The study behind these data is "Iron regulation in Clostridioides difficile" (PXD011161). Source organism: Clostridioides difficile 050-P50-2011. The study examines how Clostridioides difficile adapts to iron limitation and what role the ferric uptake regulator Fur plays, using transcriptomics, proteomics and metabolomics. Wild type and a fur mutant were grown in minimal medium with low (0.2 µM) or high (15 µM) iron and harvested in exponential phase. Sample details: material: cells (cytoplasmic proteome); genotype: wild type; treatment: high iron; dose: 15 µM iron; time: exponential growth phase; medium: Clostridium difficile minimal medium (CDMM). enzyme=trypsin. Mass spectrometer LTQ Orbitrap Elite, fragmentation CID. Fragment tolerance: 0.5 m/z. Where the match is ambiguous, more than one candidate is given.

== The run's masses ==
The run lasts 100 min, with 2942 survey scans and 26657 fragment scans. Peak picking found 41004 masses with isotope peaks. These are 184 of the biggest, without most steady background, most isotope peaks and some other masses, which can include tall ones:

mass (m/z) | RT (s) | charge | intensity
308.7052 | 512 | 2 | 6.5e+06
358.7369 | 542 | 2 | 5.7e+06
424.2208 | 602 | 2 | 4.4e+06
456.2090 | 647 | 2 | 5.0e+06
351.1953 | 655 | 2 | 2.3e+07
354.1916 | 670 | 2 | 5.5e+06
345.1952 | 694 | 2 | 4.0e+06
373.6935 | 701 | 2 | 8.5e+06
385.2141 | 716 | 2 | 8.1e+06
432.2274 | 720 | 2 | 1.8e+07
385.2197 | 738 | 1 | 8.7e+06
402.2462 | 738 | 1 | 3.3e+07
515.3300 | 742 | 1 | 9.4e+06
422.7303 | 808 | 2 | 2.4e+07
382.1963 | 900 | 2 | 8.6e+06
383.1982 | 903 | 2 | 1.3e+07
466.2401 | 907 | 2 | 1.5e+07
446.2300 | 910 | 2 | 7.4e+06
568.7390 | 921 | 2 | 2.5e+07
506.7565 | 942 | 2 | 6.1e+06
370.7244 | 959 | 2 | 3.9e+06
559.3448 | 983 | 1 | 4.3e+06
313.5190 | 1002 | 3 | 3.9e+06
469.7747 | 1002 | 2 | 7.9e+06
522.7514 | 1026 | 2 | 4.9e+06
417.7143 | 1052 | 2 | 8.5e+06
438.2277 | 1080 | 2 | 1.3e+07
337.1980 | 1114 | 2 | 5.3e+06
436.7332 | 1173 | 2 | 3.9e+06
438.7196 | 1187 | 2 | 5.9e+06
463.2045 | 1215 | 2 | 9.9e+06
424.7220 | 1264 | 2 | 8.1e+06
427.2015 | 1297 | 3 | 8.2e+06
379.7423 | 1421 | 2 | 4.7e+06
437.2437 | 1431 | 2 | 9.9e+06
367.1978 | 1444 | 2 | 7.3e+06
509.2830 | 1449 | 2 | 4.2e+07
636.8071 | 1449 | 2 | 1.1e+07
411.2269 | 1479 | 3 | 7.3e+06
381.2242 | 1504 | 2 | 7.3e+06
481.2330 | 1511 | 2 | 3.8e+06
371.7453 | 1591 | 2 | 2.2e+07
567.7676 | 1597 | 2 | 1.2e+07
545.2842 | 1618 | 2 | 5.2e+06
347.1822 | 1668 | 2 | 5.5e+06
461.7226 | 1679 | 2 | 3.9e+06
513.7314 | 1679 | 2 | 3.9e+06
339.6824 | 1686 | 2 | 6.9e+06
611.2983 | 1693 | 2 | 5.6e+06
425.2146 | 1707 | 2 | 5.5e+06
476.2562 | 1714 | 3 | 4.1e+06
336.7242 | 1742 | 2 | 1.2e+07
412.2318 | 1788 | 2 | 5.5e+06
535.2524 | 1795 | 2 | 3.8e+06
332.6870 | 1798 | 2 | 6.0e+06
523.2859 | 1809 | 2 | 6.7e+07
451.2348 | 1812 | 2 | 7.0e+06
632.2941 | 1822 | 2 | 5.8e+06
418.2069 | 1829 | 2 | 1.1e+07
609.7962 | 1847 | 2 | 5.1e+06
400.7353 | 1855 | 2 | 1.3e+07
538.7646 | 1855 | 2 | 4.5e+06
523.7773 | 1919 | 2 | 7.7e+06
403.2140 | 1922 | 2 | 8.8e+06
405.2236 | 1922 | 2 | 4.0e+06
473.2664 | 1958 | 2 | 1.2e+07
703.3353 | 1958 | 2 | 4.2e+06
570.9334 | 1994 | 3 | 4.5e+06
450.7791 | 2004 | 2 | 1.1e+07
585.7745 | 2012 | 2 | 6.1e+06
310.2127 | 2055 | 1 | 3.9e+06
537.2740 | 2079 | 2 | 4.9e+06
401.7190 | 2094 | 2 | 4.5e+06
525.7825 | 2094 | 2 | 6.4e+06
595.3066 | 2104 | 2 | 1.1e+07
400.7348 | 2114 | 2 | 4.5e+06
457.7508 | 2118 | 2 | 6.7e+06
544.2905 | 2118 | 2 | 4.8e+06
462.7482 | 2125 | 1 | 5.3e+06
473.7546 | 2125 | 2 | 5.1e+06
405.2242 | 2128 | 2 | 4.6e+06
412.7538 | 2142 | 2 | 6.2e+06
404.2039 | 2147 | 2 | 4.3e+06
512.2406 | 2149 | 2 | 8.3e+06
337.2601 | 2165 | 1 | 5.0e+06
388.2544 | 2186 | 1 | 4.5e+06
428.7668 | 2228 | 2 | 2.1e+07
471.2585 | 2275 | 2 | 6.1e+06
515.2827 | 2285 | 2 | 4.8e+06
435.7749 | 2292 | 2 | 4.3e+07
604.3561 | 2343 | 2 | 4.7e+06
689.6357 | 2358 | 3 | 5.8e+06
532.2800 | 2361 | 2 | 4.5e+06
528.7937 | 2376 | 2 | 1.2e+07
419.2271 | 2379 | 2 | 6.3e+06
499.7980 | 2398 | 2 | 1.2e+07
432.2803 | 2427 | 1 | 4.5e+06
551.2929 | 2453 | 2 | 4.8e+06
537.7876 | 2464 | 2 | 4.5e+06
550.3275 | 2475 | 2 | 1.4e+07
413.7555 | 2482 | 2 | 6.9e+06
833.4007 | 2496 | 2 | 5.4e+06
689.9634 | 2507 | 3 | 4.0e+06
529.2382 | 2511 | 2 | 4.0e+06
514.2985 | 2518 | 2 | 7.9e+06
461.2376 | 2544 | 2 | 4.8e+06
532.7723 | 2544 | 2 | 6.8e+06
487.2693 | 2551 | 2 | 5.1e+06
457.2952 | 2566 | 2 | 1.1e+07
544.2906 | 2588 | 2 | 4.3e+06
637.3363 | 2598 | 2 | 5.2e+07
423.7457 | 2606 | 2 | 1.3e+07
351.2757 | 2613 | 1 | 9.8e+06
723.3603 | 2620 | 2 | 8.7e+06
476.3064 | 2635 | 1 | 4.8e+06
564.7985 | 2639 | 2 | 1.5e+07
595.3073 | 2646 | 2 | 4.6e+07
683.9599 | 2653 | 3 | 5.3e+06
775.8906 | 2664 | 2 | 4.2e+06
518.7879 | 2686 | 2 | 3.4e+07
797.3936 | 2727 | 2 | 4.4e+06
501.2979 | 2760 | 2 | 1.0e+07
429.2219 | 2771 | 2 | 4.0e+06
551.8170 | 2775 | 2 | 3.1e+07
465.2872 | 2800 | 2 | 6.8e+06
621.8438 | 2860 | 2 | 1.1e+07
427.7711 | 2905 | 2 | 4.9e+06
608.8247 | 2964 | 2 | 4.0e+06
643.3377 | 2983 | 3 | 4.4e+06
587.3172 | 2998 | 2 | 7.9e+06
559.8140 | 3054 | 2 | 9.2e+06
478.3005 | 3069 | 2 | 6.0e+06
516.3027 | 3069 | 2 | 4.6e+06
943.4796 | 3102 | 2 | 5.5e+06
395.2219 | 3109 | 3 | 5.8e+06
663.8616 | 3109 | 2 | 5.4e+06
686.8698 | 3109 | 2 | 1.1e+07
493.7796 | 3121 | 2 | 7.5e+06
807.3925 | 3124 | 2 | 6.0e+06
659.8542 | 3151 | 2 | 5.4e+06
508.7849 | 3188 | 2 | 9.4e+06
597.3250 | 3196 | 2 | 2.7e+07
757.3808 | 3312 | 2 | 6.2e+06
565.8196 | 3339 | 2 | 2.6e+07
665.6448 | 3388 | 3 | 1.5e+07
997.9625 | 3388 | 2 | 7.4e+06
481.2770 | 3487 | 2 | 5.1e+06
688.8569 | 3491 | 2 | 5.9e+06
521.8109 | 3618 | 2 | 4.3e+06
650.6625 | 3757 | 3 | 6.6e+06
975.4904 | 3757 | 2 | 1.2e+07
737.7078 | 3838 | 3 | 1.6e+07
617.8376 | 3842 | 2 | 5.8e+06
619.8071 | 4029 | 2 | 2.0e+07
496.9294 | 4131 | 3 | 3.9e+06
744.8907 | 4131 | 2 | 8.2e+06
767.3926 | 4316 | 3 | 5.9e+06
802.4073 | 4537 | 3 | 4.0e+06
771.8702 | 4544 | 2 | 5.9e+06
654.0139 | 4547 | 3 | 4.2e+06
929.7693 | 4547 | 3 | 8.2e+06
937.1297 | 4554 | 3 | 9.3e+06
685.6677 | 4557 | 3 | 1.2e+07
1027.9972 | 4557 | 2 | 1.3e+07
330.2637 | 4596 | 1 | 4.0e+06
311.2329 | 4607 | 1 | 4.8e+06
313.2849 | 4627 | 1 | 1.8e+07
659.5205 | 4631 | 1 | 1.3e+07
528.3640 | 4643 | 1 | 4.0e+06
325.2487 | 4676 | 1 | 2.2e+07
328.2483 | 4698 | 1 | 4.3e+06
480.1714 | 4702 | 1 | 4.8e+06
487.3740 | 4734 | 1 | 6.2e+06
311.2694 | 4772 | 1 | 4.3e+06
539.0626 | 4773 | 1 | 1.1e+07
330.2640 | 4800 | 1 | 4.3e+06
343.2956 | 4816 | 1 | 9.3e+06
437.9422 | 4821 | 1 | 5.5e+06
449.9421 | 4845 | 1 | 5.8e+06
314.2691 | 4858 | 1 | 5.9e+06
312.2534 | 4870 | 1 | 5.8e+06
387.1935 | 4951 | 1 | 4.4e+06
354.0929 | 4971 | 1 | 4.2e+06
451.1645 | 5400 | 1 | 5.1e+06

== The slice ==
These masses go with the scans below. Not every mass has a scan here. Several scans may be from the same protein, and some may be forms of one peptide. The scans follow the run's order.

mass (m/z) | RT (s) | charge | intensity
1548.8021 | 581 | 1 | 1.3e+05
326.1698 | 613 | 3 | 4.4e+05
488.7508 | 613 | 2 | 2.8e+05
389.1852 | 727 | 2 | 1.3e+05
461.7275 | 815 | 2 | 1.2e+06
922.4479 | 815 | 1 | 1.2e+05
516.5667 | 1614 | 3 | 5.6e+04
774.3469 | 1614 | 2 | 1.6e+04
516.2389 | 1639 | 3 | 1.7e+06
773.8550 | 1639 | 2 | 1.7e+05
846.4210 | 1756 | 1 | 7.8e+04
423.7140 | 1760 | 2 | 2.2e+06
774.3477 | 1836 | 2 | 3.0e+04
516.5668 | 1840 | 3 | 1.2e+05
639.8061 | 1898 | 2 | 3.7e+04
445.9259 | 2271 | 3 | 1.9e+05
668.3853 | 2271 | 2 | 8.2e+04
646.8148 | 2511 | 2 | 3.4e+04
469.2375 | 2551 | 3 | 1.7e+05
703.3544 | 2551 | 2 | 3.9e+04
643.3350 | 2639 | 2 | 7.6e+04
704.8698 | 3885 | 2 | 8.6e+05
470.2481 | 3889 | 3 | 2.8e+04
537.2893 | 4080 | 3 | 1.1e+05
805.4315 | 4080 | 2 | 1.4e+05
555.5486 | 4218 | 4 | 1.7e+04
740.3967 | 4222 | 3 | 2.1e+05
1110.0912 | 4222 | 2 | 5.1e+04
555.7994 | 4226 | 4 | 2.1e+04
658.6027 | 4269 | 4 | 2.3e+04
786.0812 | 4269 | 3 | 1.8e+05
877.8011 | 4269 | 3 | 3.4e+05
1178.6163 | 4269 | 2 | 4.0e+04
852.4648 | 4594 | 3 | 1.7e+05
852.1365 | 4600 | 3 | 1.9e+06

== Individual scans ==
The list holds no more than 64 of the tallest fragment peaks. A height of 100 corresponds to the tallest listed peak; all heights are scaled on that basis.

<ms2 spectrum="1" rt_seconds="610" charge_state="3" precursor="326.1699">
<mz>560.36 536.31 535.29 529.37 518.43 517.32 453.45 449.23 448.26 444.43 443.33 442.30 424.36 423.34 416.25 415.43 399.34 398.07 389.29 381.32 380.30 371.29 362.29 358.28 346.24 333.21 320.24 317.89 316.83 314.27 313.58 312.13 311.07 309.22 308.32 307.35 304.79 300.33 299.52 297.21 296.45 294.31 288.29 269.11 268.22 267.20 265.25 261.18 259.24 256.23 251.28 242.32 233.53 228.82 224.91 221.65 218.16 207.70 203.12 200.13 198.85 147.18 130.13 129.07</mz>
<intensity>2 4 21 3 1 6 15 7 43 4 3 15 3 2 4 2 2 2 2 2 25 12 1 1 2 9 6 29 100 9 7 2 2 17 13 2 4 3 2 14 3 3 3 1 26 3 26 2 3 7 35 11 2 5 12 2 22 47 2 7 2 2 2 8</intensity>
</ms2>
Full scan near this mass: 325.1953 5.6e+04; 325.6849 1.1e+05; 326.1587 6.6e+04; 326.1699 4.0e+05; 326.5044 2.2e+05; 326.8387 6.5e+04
Fragment ions: 448.26 = y4, 268.22 = y5^2, 265.25 = b5^2, 380.30 = b7^2 or y7-H2O^2, 218.16 = y2, 535.29 = y5, 442.30 = b4, 453.45 = y8^2, 224.91 = y4^2, 371.29 = b7-H2O^2, 333.21 = y3, 449.23 = y4 isotope, 536.31 = y5 isotope, 443.33 = b4 isotope, 529.37 = b5, 147.18 = y1, 221.65 = b4^2, 389.29 = y7^2
Best candidate: AKEISDDAK (confidence 99%)
From: Precursor of the S-layer proteins (slpA, Q183M8)

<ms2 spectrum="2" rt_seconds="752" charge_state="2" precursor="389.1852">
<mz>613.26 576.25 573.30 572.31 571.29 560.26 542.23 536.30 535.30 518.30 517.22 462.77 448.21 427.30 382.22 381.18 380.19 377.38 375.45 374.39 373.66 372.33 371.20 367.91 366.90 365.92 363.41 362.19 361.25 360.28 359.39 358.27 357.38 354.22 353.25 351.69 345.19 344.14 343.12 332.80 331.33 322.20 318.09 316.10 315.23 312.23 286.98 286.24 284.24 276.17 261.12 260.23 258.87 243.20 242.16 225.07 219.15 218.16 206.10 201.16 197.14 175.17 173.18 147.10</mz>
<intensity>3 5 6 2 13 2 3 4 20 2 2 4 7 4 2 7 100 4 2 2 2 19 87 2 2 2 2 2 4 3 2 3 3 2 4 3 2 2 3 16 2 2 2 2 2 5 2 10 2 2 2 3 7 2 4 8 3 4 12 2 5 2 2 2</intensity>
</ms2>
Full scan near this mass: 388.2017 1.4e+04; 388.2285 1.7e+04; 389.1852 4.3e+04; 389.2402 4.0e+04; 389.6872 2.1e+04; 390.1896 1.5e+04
Relative to scan 1, the neutral mass is about 199.13 Da lighter. The peaks in common include that scan's y1, y2, y4 and y5.
Fragment ions: 380.19 = precursor-H2O^2, 535.30 = y5, 225.07 = b2-H2O, 448.21 = y4, 312.23 = b3-H2O, 218.16 = y2, 536.30 = y5 isotope, 542.23 = b5-H2O, 613.26 = b6-H2O, 147.10 = y1
Best candidate: EISDDAK (confidence 99%)
From: Precursor of the S-layer proteins (slpA, Q183M8)

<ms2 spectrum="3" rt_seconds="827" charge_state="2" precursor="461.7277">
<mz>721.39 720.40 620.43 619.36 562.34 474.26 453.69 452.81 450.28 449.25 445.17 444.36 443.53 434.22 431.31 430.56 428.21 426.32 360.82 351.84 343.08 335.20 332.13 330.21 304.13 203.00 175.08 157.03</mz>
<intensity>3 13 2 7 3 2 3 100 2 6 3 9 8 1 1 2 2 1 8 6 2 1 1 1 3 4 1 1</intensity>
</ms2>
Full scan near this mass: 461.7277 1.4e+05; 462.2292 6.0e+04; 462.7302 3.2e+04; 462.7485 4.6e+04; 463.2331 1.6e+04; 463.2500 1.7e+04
Fragment ions: 452.81 = precursor-H2O^2, 720.40 = y7, 360.82 = y7^2, 619.36 = y6, 449.25 = y4, 351.84 = y7-H2O^2, 203.00 = b2, 562.34 = y5, 721.39 = y7 isotope, 304.13 = b3, 450.28 = y4 isotope, 474.26 = b5, 620.43 = y6 isotope, 335.20 = y3, 175.08 = a2
Best candidate: SDTGINTSK (confidence 99%)
From: Precursor of the S-layer proteins (slpA, Q183M8)

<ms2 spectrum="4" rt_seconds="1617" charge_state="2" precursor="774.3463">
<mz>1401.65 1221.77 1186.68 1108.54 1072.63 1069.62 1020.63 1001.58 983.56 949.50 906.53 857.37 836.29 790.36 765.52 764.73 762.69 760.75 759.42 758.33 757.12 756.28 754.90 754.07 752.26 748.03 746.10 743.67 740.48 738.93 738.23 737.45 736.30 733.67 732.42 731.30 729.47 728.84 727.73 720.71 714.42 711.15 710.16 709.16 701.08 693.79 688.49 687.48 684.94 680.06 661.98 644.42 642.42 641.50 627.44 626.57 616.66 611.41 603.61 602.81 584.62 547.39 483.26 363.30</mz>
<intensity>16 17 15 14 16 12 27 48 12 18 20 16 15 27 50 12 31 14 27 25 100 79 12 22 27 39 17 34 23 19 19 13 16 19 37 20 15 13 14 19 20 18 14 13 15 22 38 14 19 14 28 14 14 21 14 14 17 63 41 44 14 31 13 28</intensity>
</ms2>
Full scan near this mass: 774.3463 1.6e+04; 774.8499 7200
Fragment ions: 611.41 = y11^2, 765.52 = precursor-H2O^2, 1001.58 = b8, 547.39 = y5, 363.30 = y3, 790.36 = y7, 1020.63 = y9, 1221.77 = y11, 1072.63 = b9, 1401.65 = b12, 983.56 = b8-H2O
Best candidate: YYNSDDKN[Deamidated]AITDK (confidence 99%)
From: Precursor of the S-layer proteins (slpA, Q183M8)

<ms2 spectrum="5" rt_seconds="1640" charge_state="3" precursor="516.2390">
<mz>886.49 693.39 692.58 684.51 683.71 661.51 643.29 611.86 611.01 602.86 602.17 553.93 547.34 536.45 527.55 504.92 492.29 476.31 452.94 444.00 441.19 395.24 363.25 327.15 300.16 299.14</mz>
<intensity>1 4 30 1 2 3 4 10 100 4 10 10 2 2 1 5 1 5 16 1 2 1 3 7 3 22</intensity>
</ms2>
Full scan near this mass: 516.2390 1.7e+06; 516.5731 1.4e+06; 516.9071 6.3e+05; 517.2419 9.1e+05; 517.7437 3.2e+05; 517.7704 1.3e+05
Against scan 4, this peptide measures about 0.98 Da lighter. Recurring here: that scan's y3, y5 and y11^2.
Fragment ions: 611.01 = y11^2, 692.58 = y12^2, 299.14 = a2, 452.94 = y8^2, 602.17 = y11-H2O^2 or y11-NH3^2, 553.93 = y10^2, 327.15 = b2, 476.31 = y4, 363.25 = y3, 661.51 = y6, 547.34 = y5, 441.19 = b3
Best candidate: YYNSDDKNAITDK (confidence 99%)
From: Precursor of the S-layer proteins (slpA, Q183M8)

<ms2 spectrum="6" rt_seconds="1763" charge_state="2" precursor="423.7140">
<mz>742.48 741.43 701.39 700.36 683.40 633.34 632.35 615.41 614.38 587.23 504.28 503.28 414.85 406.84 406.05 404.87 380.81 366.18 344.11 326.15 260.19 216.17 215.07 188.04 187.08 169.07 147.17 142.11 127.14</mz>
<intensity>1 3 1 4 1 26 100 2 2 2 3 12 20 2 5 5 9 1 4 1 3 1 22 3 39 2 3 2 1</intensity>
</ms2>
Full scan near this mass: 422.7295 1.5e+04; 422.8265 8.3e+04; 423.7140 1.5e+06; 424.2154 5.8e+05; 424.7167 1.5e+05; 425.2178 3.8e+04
Fragment ions: 632.35 = y5, 187.08 = a2, 633.34 = y5 isotope, 215.07 = b2, 414.85 = precursor-H2O^2, 503.28 = y4, 344.11 = b3, 700.36 = b6, 147.17 = y1, 260.19 = y2, 504.28 = y4 isotope, 587.23 = b5, 701.39 = b6 isotope, 326.15 = b3-H2O
Best candidate: DVENELK (confidence 99%)
From: Precursor of the S-layer proteins (slpA, Q183M8)

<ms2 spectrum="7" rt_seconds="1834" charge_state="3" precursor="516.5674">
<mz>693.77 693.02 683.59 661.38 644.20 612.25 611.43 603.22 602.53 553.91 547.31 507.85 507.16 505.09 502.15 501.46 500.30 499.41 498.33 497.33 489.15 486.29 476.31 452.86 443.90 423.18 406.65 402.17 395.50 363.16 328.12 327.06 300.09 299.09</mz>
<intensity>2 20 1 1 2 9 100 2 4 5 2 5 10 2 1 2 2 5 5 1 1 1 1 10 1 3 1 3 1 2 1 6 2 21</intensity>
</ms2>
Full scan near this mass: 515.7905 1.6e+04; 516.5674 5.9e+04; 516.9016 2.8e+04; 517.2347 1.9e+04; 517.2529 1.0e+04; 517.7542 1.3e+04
Compared with scan 5, this peptide measures about 0.99 Da heavier. The peaks in common include that scan's b2, y8^2, y10^2, y11^2 and y12^2.
Fragment ions: 611.43 = y11^2, 299.09 = a2, 693.02 = y12^2, 452.86 = y8^2, 327.06 = b2, 553.91 = y10^2
Best candidate: YYN[Deamidated]SDDKNAITDK (confidence 90%)
From: Precursor of the S-layer proteins (slpA, Q183M8)

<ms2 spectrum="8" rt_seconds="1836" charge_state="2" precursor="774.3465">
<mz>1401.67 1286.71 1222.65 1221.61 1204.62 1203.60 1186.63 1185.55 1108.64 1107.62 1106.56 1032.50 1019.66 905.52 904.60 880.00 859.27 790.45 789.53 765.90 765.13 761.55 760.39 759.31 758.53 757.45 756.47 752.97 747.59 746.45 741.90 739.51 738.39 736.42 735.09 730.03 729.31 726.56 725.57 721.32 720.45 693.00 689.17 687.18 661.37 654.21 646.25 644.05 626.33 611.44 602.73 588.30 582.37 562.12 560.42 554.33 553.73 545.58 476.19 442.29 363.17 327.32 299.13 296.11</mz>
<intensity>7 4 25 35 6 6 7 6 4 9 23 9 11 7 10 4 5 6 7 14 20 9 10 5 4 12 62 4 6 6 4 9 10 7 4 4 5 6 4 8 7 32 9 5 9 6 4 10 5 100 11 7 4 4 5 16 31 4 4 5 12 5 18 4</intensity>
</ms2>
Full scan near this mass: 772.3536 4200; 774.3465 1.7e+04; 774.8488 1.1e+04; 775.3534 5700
Same precursor as scan 4, but 4 min later. A modification may sit on another residue here, which would move the fragments between the two sites. The peaks in common include scan 4's b12, y3, y11 and y11^2.
Fragment ions: 611.44 = y11^2, 1221.61 = y11, 693.00 = y12^2, 553.73 = y10^2, 1222.65 = y11 isotope, 1106.56 = y10, 765.13 = precursor-H2O^2, 299.13 = a2, 363.17 = y3, 1019.66 = y9, 644.05 = b11^2 or b5, 904.60 = y8, 661.37 = y6, 1107.62 = y10 isotope, 1401.67 = b12, 905.52 = y8 isotope, 789.53 = y7, 1203.60 = y11-H2O, 1185.55 = b10, 759.31 = b6, 626.33 = b5-H2O, 442.29 = b3, 1286.71 = b11, 476.19 = y4
Best candidate: YYN[Deamidated]SDDKNAITDK (confidence 99%)
From: Precursor of the S-layer proteins (slpA, Q183M8)

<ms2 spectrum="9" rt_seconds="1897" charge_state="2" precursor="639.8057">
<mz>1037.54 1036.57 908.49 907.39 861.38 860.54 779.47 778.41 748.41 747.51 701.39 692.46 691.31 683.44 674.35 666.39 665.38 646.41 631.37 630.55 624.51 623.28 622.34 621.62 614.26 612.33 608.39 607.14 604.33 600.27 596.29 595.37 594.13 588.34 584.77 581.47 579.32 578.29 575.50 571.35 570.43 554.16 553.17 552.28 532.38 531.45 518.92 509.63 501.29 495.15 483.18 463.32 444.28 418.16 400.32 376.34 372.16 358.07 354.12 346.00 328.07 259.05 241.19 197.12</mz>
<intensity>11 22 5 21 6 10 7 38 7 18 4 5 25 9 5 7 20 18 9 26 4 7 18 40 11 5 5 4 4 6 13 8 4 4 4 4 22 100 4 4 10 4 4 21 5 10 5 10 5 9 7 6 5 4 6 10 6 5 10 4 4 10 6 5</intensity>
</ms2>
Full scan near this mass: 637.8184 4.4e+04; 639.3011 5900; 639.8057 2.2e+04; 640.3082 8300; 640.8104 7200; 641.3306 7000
Fragment ions: 578.29 = y6, 778.41 = y8, 691.31 = y7, 579.32 = y6 isotope, 1036.57 = y10, 907.39 = y9, 1037.54 = y10 isotope, 376.34 = y4, 354.12 = b3-H2O, 570.43 = b5-H2O, 683.44 = b6-H2O, 779.47 = y8 isotope, 483.18 = b4-H2O, 372.16 = b3, 463.32 = y5, 501.29 = b4, 518.92 = y10^2, 692.46 = y7 isotope, 674.35 = y7-NH3, 908.49 = y9 isotope, 701.39 = b6, 571.35 = b5-H2O isotope, 588.34 = b5
Best candidate: EIEESIDSATGK (confidence 99%)
From: Precursor of the S-layer proteins (slpA, Q183M8)

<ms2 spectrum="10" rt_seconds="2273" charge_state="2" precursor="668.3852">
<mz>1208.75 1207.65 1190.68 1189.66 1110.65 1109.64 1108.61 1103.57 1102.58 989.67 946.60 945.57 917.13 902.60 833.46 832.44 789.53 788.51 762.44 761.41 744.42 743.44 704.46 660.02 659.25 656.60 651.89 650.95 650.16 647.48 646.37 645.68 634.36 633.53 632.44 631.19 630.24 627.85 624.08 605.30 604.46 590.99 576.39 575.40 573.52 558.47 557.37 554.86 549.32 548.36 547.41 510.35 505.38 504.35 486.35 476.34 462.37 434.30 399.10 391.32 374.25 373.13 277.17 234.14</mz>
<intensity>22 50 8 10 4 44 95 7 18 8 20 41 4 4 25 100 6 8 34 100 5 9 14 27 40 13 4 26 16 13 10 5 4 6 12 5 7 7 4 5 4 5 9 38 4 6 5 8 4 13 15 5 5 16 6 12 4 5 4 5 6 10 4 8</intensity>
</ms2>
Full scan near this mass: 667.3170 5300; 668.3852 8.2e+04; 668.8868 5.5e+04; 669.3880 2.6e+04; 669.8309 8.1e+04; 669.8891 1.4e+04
Fragment ions: 761.41 = y8, 832.44 = y9, 1108.61 = y11, 1207.65 = y12, 1109.64 = y11 isotope, 945.57 = y10, 659.25 = precursor-H2O^2, 575.40 = b5, 762.44 = y8 isotope, 833.46 = y9 isotope, 1208.75 = y12 isotope, 946.60 = y10 isotope, 1102.58 = b11, 504.35 = b4, 547.41 = a5, 704.46 = y7, 548.36 = y5, 647.48 = y6, 632.44 = b6, 476.34 = a4, 1189.66 = b12, 373.13 = b3-H2O, 576.39 = b5 isotope, 743.44 = y8-H2O, 234.14 = y2, 554.86 = y11^2, 788.51 = b8, 989.67 = b10, 1103.57 = b11 isotope, 558.47 = b5-NH3, 633.53 = b6 isotope, 486.35 = b4-H2O, 557.37 = b5-H2O, 391.32 = b3, 434.30 = y4, 505.38 = b4 isotope, 902.60 = b9, 549.32 = y5 isotope
Best candidate: KVYLAGGVNSISK (confidence 99%)
From: Precursor of the S-layer proteins (slpA, Q183M8)

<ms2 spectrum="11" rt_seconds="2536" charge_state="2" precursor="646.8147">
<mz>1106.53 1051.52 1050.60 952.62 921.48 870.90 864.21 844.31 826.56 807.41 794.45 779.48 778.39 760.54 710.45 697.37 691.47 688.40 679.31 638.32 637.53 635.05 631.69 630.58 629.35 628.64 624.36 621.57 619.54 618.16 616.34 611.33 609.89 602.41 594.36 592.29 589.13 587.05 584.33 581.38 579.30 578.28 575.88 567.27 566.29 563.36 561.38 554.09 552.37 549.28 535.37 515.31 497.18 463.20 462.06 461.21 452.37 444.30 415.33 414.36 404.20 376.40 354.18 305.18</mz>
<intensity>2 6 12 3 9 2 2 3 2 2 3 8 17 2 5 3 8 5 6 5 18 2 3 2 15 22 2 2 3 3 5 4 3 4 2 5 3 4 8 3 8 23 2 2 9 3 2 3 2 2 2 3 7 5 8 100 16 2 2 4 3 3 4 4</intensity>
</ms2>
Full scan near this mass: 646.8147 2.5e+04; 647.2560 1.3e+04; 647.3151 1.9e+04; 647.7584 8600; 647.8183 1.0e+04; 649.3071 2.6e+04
Against scan 9, the neutral mass is about 14.02 Da heavier. Recurring here: scan 9's y6, y7 and y8. Shifted by that mass: that scan's b4 to 515.31, b5 to 602.41, y9 to 921.48, y10 to 1050.60.
Fragment ions: 461.21 = y9^2, 578.28 = y6, 637.53 = precursor-H2O^2, 778.39 = y8, 452.37 = y9-H2O^2, 1050.60 = y10, 921.48 = y9, 691.47 = y7, 779.48 = y8 isotope, 579.30 = y6 isotope, 584.33 = b5-H2O, 497.18 = b4-H2O, 1051.52 = y10 isotope, 305.18 = y3, 354.18 = b3-H2O, 602.41 = b5, 515.31 = b4, 697.37 = b6-H2O
Best candidate: EIEE[Methyl]SIDSATGK (confidence 90%)
From: Precursor of the S-layer proteins (slpA, Q183M8)

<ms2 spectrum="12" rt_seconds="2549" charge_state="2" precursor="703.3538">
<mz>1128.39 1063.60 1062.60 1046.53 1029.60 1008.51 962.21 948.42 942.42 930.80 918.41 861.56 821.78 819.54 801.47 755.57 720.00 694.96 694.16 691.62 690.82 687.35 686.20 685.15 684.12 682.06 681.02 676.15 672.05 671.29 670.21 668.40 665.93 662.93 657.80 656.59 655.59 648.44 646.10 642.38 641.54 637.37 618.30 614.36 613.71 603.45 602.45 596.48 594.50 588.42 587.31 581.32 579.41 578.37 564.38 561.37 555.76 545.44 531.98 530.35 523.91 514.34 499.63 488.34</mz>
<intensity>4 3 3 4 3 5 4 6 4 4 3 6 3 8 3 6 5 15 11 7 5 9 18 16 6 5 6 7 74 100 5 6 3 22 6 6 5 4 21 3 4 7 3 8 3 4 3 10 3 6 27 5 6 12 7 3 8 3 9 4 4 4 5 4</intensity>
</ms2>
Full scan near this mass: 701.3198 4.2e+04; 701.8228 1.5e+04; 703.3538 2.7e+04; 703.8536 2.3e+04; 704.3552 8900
Against scan 6, this peptide measures about 559.28 Da heavier. Recurring here: scan 6's b5. Shifted by that mass: scan 6's y2 to 819.54 (y7 here), y4 to 1062.60 (y9 here).
Fragment ions: 587.31 = b5, 646.10 = y11^2, 578.37 = y5, 694.16 = precursor-H2O^2, 596.48 = y10^2, 531.98 = y9^2, 819.54 = y7, 588.42 = b5 isotope, 579.41 = y5 isotope, 942.42 = b8, 561.37 = y5-NH3, 1062.60 = y9
Best candidate: DVENELKNM[Oxidation]GLK (confidence 99%)
From: Precursor of the S-layer proteins (slpA, Q183M8)

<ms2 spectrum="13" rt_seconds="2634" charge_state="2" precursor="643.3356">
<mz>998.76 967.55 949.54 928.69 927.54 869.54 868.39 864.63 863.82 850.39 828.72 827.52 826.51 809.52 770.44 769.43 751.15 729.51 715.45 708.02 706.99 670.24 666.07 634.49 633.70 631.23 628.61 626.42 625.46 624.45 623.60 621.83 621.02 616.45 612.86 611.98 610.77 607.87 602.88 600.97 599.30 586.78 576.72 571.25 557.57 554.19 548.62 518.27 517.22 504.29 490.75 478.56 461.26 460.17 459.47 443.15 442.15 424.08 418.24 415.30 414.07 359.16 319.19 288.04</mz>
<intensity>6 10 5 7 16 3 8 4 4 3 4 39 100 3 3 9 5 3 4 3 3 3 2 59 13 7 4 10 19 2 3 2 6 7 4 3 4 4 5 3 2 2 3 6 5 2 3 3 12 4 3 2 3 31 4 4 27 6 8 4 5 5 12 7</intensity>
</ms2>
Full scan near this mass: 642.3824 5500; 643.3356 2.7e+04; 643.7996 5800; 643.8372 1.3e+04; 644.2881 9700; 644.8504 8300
Fragment ions: 826.51 = y8, 634.49 = precursor-H2O^2, 827.52 = y8 isotope, 460.17 = b5, 442.15 = b5-H2O, 927.54 = y9, 517.22 = y5, 319.19 = y3, 967.55 = b10, 769.43 = b8, 418.24 = y4, 868.39 = b9, 288.04 = b3, 616.45 = y6, 928.69 = y9 isotope, 949.54 = b10-H2O, 359.16 = b4, 518.27 = y5 isotope, 869.54 = b9 isotope, 729.51 = y7, 809.52 = y8-NH3, 770.44 = b8 isotope, 461.26 = b5 isotope, 670.24 = b7, 850.39 = b9-H2O, 599.30 = y6-NH3
Best candidate: DGDATPIVVVDGK (confidence 99%)
From: Precursor of the S-layer proteins (slpA, Q183M8)

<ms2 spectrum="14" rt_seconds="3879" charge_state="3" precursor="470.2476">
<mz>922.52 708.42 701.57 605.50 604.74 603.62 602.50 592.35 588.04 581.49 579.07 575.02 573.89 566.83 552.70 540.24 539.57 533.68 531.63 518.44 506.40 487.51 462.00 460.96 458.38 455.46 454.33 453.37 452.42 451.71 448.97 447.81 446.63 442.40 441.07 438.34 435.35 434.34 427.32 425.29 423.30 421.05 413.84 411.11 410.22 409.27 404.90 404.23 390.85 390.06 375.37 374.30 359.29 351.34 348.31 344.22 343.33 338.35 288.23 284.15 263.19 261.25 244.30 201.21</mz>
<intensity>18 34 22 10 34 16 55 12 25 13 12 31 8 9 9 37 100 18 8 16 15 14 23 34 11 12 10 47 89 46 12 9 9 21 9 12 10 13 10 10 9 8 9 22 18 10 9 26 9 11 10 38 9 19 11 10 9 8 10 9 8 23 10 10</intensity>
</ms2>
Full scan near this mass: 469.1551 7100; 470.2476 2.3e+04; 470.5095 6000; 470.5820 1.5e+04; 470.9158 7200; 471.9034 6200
Fragment ions: 452.42 = y9^2, 602.50 = y6, 374.30 = y4, 708.42 = b7, 575.02 = b11^2, 404.23 = b8^2, 588.04 = y12^2, 261.25 = y3, 701.57 = y7, 351.34 = y7^2, 922.52 = b9, 518.44 = b10^2, 506.40 = b5, 487.51 = y5, 348.31 = b3, 244.30 = y5^2 or y3-NH3, 375.37 = y4 isotope, 531.63 = y11^2
Best candidate: SFLGTSDVDIIGGK (confidence 99%)
From: Precursor of the S-layer proteins (slpA, Q183M8)

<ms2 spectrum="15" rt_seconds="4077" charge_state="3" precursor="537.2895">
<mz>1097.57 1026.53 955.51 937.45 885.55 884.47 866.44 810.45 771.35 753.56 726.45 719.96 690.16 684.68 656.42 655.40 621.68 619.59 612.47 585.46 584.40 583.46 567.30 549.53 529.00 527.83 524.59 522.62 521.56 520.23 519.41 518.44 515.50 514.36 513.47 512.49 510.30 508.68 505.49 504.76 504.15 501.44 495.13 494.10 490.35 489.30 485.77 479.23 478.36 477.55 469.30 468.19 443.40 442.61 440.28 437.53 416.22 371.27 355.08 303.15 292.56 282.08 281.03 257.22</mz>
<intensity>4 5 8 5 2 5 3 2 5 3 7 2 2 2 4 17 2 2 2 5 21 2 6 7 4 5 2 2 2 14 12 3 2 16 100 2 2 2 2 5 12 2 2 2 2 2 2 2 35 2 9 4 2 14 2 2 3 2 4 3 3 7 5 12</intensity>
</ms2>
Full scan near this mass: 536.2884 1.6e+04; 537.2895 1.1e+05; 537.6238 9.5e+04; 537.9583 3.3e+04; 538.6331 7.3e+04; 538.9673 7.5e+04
Fragment ions: 513.47 = y11^2 or y5, 478.36 = b9^2, 584.40 = y6, 655.40 = y7, 442.61 = b8^2, 257.22 = y5^2, 469.30 = b9-H2O^2 or b4-NH3, 955.51 = b9, 726.45 = y8, 884.47 = b8, 771.35 = b7, 1026.53 = b10, 937.45 = b9-H2O, 656.42 = y7 isotope, 1097.57 = b11, 468.19 = b4-H2O, 416.22 = y4, 303.15 = y3, 866.44 = b8-H2O, 619.59 = y13^2, 885.55 = b8 isotope
Best candidate: EDQLVDALAAAPIAGR (confidence 99%)
From: Precursor of the S-layer proteins (slpA, Q183M8)

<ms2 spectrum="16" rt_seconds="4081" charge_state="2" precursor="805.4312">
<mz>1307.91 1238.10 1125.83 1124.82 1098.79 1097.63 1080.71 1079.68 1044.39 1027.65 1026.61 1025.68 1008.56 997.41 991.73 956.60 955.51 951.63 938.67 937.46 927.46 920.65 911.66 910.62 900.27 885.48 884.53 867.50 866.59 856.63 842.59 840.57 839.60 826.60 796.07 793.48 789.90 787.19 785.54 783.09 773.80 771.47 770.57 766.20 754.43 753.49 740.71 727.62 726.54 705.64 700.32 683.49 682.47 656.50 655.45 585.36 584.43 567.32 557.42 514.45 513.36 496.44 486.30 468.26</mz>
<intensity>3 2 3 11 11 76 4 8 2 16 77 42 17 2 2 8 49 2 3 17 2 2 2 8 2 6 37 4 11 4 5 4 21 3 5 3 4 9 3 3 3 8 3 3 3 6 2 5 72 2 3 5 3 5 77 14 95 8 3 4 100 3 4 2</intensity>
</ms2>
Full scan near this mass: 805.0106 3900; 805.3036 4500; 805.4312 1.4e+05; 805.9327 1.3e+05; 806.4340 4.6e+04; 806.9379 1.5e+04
Same neutral mass as scan 15, in a different charge state and at about the same time. Recurring here: scan 15's b7, b8, b9, b10, b11, y6, y7 and y8.
Fragment ions: 513.36 = y5, 584.43 = y6, 1026.61 = b10, 655.45 = y7, 1097.63 = b11, 726.54 = y8, 955.51 = b9, 1025.68 = y11, 884.53 = b8, 839.60 = y9, 937.46 = b9-H2O, 1008.56 = b10-H2O, 1027.65 = b10 isotope, 585.36 = b5, 1098.79 = b11 isotope, 866.59 = b8-H2O, 1124.82 = y12, 771.47 = b7, 1079.68 = b11-H2O, 956.60 = b9 isotope, 910.62 = y10, 753.49 = b7-H2O, 885.48 = b8 isotope, 656.50 = y7 isotope, 727.62 = y8 isotope, 840.57 = y9 isotope, 514.45 = y5 isotope, 486.30 = b4, 682.47 = b6-H2O, 496.44 = y5-NH3, 700.32 = b6, 557.42 = a5, 1125.83 = y12 isotope, 1307.91 = b13, 911.66 = y10 isotope, 468.26 = b4-H2O
Best candidate: EDQLVDALAAAPIAGR (confidence 99%)
From: Precursor of the S-layer proteins (slpA, Q183M8)

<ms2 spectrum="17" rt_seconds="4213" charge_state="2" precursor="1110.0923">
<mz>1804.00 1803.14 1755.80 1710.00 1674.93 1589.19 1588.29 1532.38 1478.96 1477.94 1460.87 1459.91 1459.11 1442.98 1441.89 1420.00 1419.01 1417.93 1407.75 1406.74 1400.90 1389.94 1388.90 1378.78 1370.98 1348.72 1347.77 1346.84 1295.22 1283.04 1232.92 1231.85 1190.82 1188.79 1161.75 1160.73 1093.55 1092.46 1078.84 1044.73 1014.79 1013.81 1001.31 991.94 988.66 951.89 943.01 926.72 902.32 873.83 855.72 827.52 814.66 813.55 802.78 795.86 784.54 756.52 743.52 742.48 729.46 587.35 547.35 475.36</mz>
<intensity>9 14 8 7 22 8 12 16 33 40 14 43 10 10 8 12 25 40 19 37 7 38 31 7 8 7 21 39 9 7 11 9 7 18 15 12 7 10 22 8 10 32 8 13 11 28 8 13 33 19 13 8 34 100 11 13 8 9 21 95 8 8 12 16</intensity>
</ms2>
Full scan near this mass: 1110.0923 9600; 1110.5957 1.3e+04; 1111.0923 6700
Fragment ions: 813.55 = y8, 742.48 = y7, 1459.91 = b16-H2O, 1477.94 = b16, 1417.93 = y14, 1346.84 = y13, 1406.74 = b15, 814.66 = y8 isotope, 1478.96 = b16 isotope, 902.32 = y19^2, 1013.81 = y10, 1388.90 = b15-H2O, 951.89 = y20^2, 1419.01 = y14 isotope, 1347.77 = y13 isotope, 743.52 = y7 isotope, 873.83 = y18^2 or b10, 1407.75 = b15 isotope, 1188.79 = b13-H2O, 475.36 = y4, 1803.14 = y19, 1460.87 = b16-H2O isotope, 926.72 = y9, 855.72 = b10-H2O, 1160.73 = y11, 988.66 = b11, 802.78 = b9, 1014.79 = y10 isotope, 1231.85 = y12, 1804.00 = y19 isotope, 1001.31 = y21^2, 784.54 = b9-H2O, 1400.90 = y14-NH3, 1378.78 = a15
Best candidate: AFVVGGTGLADAM[Oxidation]SIAPVASQLK (confidence 99%)
From: Precursor of the S-layer proteins (slpA, Q183M8)

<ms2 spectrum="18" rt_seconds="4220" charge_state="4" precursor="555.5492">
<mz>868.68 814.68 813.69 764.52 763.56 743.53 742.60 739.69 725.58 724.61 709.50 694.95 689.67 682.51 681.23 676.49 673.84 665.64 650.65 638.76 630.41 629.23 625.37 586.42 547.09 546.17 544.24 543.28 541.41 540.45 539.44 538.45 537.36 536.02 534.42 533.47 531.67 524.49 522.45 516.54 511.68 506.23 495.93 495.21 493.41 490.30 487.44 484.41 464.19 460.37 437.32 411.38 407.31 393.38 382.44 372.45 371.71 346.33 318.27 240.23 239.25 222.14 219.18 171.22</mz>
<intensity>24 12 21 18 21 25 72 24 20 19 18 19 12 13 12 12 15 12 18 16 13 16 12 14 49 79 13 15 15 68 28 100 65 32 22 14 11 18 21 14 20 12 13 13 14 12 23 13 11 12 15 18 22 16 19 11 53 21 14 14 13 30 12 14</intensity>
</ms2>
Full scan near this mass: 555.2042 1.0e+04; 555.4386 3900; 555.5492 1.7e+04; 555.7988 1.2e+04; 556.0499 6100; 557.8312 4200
Fragment ions: 546.17 = y5, 742.60 = y7, 371.71 = y7^2, 743.53 = y7 isotope, 739.69 = b16^2, 813.69 = y8, 725.58 = y7-NH3, 709.50 = y14^2, 318.27 = b3, 495.21 = b11^2, 219.18 = b2, 814.68 = y8 isotope
Best candidate: AFVVGGTGLADAM[Oxidation]SIAPVASQLK (confidence 90%)
From: Precursor of the S-layer proteins (slpA, Q183M8)

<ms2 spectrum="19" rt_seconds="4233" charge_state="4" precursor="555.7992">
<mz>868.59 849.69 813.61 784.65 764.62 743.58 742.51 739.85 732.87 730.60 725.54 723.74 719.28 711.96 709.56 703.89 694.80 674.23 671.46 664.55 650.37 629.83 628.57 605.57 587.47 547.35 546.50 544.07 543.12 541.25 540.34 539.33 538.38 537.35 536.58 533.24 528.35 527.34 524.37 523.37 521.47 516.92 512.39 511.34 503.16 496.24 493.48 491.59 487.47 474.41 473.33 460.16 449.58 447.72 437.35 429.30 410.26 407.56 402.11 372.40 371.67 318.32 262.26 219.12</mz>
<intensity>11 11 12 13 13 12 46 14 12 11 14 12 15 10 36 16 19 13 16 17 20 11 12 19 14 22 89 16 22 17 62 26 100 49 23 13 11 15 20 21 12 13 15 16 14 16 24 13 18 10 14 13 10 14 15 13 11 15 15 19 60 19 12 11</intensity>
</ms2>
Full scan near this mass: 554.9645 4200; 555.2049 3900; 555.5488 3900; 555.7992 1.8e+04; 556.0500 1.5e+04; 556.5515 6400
Fragment ions: 546.50 = y5, 742.51 = y7, 709.56 = y14^2, 547.35 = y5 isotope, 318.32 = b3, 671.46 = b8-H2O, 674.23 = y13^2, 743.58 = y7 isotope, 813.61 = y8, 219.12 = b2
Best candidate: AFVVGGTGLADAM[Oxidation]SIAPVASQLK picked at isotope +1 (confidence 90%)
From: Precursor of the S-layer proteins (slpA, Q183M8)

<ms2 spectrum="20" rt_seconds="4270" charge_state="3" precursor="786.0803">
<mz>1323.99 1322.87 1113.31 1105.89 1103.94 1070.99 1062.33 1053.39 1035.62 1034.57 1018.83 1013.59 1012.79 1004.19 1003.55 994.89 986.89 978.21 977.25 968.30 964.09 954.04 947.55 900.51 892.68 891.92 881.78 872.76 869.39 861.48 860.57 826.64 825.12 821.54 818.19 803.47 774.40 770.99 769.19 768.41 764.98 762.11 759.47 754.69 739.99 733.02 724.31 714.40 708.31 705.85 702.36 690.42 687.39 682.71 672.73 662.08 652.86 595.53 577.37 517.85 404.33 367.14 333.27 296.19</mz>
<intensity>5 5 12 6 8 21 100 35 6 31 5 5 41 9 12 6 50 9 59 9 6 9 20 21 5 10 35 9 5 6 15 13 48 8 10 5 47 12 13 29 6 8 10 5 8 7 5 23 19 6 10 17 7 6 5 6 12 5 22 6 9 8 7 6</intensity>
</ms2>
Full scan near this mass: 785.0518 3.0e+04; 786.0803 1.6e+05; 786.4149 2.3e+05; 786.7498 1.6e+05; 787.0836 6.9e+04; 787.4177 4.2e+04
Fragment ions: 1062.33 = b21^2, 977.25 = b19^2, 986.89 = y19^2, 825.12 = y16^2, 1012.79 = b20^2, 881.78 = y17^2, 1053.39 = b21-H2O^2, 1034.57 = y10, 768.41 = y15^2, 577.37 = b6-H2O, 1070.99 = y21^2, 947.55 = y9, 708.31 = b7, 690.42 = b7-H2O, 860.57 = y8, 1003.55 = b20-H2O^2, 652.86 = b13-H2O^2, 759.47 = y15-H2O^2, 968.30 = b19-H2O^2, 404.33 = y4, 739.99 = b15-H2O^2, 821.54 = b8, 367.14 = b4-H2O, 733.02 = y14^2, 333.27 = y3, 662.08 = b13^2, 1035.62 = y10 isotope, 517.85 = y10^2, 682.71 = y13^2, 296.19 = b3-H2O, 595.53 = b6, 803.47 = b8-H2O, 1322.87 = b13
Best candidate: ESPAPIILATDTLSSDQNVAVSK (confidence 99%)
From: Precursor of the S-layer proteins (slpA, Q183M8)

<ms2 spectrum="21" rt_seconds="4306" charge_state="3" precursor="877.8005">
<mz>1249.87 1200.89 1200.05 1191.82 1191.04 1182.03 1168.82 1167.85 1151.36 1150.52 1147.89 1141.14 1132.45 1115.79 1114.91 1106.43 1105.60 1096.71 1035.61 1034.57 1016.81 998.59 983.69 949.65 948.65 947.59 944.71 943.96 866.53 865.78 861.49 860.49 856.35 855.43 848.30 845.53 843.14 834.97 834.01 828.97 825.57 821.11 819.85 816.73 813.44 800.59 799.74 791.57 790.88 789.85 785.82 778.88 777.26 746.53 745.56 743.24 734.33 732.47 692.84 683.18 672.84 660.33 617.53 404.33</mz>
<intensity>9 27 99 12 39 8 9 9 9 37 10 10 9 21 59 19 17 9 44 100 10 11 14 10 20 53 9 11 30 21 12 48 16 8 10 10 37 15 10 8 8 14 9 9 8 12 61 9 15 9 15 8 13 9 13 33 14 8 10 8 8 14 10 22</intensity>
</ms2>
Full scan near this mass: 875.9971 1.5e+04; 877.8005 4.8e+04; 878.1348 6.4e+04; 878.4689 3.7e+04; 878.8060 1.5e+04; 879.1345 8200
Relative to scan 20, this peptide measures about 275.16 Da heavier. Shared peaks include that scan's y4, y8, y9 and y10. Shifted by that mass, divided by the ion's charge: that scan's b7 to 983.69 (b9 here), b8 to 1096.71 (b10 here), b13^2 to 799.74 (b15^2 here), b19^2 to 1114.91 (b21^2 here), b20^2 to 1150.52 (b22^2 here).
Fragment ions: 1034.57 = y10, 1200.05 = b23^2, 799.74 = b15^2, 1114.91 = b21^2, 947.59 = y9, 860.49 = y8, 1035.61 = y10 isotope, 1150.52 = b22^2, 843.14 = b16^2, 743.24 = b14^2, 404.33 = y4, 948.65 = y9 isotope, 983.69 = b9, 660.33 = b6, 745.56 = y7, 861.49 = y8 isotope, 943.96 = b18^2, 617.53 = y6, 834.01 = b16-H2O^2, 1141.14 = b22-H2O^2, 1096.71 = b10, 1167.85 = b11
Best candidate: FKESPAPIILATDTLSSDQNVAVSK (confidence 99%)
From: Precursor of the S-layer proteins (slpA, Q183M8)

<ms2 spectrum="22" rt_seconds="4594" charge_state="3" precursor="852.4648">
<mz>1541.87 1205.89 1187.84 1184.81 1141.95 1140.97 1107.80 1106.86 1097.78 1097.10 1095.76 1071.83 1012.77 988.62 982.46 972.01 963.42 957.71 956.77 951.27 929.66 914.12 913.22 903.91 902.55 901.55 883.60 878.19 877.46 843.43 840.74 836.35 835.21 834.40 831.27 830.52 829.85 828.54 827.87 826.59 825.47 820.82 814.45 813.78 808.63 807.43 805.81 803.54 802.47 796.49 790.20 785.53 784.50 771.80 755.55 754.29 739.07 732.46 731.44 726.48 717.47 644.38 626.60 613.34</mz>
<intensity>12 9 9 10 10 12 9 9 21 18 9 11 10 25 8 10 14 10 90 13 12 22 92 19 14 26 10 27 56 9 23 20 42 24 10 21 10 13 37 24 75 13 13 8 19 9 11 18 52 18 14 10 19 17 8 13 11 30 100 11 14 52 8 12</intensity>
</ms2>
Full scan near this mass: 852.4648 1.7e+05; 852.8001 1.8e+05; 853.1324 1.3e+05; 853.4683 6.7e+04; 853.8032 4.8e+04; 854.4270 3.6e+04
Fragment ions: 731.44 = y7, 913.22 = b19^2, 956.77 = b20^2, 825.47 = b8, 877.46 = b18^2, 644.38 = y6, 802.47 = y8, 827.87 = b17^2, 732.46 = y7 isotope, 901.55 = y9, 826.59 = b8 isotope, 1097.10 = b23^2, 803.54 = y8 isotope, 902.55 = y9 isotope, 1541.87 = b16, 1140.97 = b24^2, 613.34 = b6, 726.48 = b7, 972.01 = y20^2
Best candidate: AVN[Deamidated]DIVLVGSTSIVDGLVASPLASEK (confidence 80%)
From: Precursor of the S-layer proteins (slpA, Q183M8), if the peptide is right

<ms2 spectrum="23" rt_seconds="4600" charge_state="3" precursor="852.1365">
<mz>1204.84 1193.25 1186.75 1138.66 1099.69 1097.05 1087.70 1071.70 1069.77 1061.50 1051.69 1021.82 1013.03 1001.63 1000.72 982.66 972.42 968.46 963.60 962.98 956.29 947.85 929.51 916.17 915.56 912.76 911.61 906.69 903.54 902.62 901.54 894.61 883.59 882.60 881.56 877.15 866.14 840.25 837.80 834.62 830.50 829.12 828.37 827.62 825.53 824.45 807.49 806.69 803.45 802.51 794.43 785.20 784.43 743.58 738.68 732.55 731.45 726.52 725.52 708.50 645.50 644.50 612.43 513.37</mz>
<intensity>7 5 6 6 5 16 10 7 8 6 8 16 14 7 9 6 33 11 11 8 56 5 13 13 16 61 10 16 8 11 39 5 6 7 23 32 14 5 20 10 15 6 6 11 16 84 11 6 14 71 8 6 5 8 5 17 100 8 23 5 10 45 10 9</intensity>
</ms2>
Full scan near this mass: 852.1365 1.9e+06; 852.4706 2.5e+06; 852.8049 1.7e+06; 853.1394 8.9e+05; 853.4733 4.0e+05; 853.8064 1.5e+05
Fragment ions: 731.45 = y7, 824.45 = b8, 802.51 = y8, 912.76 = b19^2, 956.29 = b20^2, 644.50 = y6, 901.54 = y9, 972.42 = y20^2, 877.15 = b18^2, 881.56 = b9, 725.52 = b7, 837.80 = y17^2, 732.55 = y7 isotope, 915.56 = y19^2, 1021.82 = y21^2, 906.69 = y19-H2O^2, 825.53 = b8 isotope, 866.14 = y18^2, 803.45 = y8 isotope, 902.62 = y9 isotope, 807.49 = b8-NH3, 968.46 = b10, 827.62 = b17^2, 1087.70 = b23-H2O^2, 645.50 = y6 isotope, 612.43 = b6, 513.37 = b5, 743.58 = y15^2, 794.43 = y16^2, 1051.69 = b11-H2O, 726.52 = b7 isotope, 1071.70 = y11, 1204.84 = b25^2, 882.60 = b9 isotope, 1138.66 = b12-H2O, 1186.75 = y12, 784.43 = y8-H2O, 708.50 = b7-NH3
Best candidate: AVNDIVLVGSTSIVDGLVASPLASEK (confidence 99%)
From: Precursor of the S-layer proteins (slpA, Q183M8)

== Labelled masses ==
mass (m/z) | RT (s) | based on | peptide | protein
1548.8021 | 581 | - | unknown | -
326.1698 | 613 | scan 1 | AKEISDDAK | slpA
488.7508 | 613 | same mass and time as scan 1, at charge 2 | AKEISDDAK | slpA
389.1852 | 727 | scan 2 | EISDDAK | slpA
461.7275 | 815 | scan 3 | SDTGINTSK | slpA
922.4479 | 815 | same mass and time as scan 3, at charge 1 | SDTGINTSK | slpA
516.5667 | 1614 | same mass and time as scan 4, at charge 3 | YYNSDDKN[Deamidated]AITDK | slpA
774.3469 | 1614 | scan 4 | YYNSDDKN[Deamidated]AITDK | slpA
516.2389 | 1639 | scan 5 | YYNSDDKNAITDK | slpA
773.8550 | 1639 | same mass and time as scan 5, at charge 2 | YYNSDDKNAITDK | slpA
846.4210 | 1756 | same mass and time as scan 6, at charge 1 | DVENELK | slpA
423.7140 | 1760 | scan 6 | DVENELK | slpA
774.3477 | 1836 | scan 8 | YYN[Deamidated]SDDKNAITDK | slpA
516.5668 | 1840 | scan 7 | YYN[Deamidated]SDDKNAITDK | slpA
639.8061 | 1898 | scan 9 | EIEESIDSATGK | slpA
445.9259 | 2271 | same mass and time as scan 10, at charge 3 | KVYLAGGVNSISK | slpA
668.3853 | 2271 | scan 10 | KVYLAGGVNSISK | slpA
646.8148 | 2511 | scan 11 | EIEE[Methyl]SIDSATGK | slpA
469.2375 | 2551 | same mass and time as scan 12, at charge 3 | DVENELKNM[Oxidation]GLK | slpA
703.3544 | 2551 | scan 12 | DVENELKNM[Oxidation]GLK | slpA
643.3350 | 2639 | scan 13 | DGDATPIVVVDGK | slpA
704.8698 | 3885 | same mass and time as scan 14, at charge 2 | SFLGTSDVDIIGGK | slpA
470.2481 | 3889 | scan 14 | SFLGTSDVDIIGGK | slpA
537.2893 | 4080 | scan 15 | EDQLVDALAAAPIAGR | slpA
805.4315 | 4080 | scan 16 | EDQLVDALAAAPIAGR | slpA
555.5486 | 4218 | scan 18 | AFVVGGTGLADAM[Oxidation]SIAPVASQLK | slpA
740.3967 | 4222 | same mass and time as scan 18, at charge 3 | AFVVGGTGLADAM[Oxidation]SIAPVASQLK | slpA
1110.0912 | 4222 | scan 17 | AFVVGGTGLADAM[Oxidation]SIAPVASQLK | slpA
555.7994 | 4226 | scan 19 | AFVVGGTGLADAM[Oxidation]SIAPVASQLK picked at isotope +1 | slpA
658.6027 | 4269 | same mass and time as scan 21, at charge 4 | FKESPAPIILATDTLSSDQNVAVSK | slpA
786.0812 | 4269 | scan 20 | ESPAPIILATDTLSSDQNVAVSK | slpA
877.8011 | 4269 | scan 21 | FKESPAPIILATDTLSSDQNVAVSK | slpA
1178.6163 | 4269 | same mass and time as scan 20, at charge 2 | ESPAPIILATDTLSSDQNVAVSK | slpA
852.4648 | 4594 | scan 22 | AVN[Deamidated]DIVLVGSTSIVDGLVASPLASEK (uncertain) | slpA, if the peptide is right
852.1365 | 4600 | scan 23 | AVNDIVLVGSTSIVDGLVASPLASEK | slpA

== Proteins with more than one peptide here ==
- Scans 1, 2, 3, 4, 5, 6, 7, 8, 9, 10, 11, 12, 13, 14, 15, 16, 17, 18, 19, 20, 21 and 23: 15 peptides of Precursor of the S-layer proteins (slpA, Q183M8). These scans cover residues 405-443, 471-504, 531-589, 595-606 and 648-688 of its 719 residues. Scan 22 may belong here too.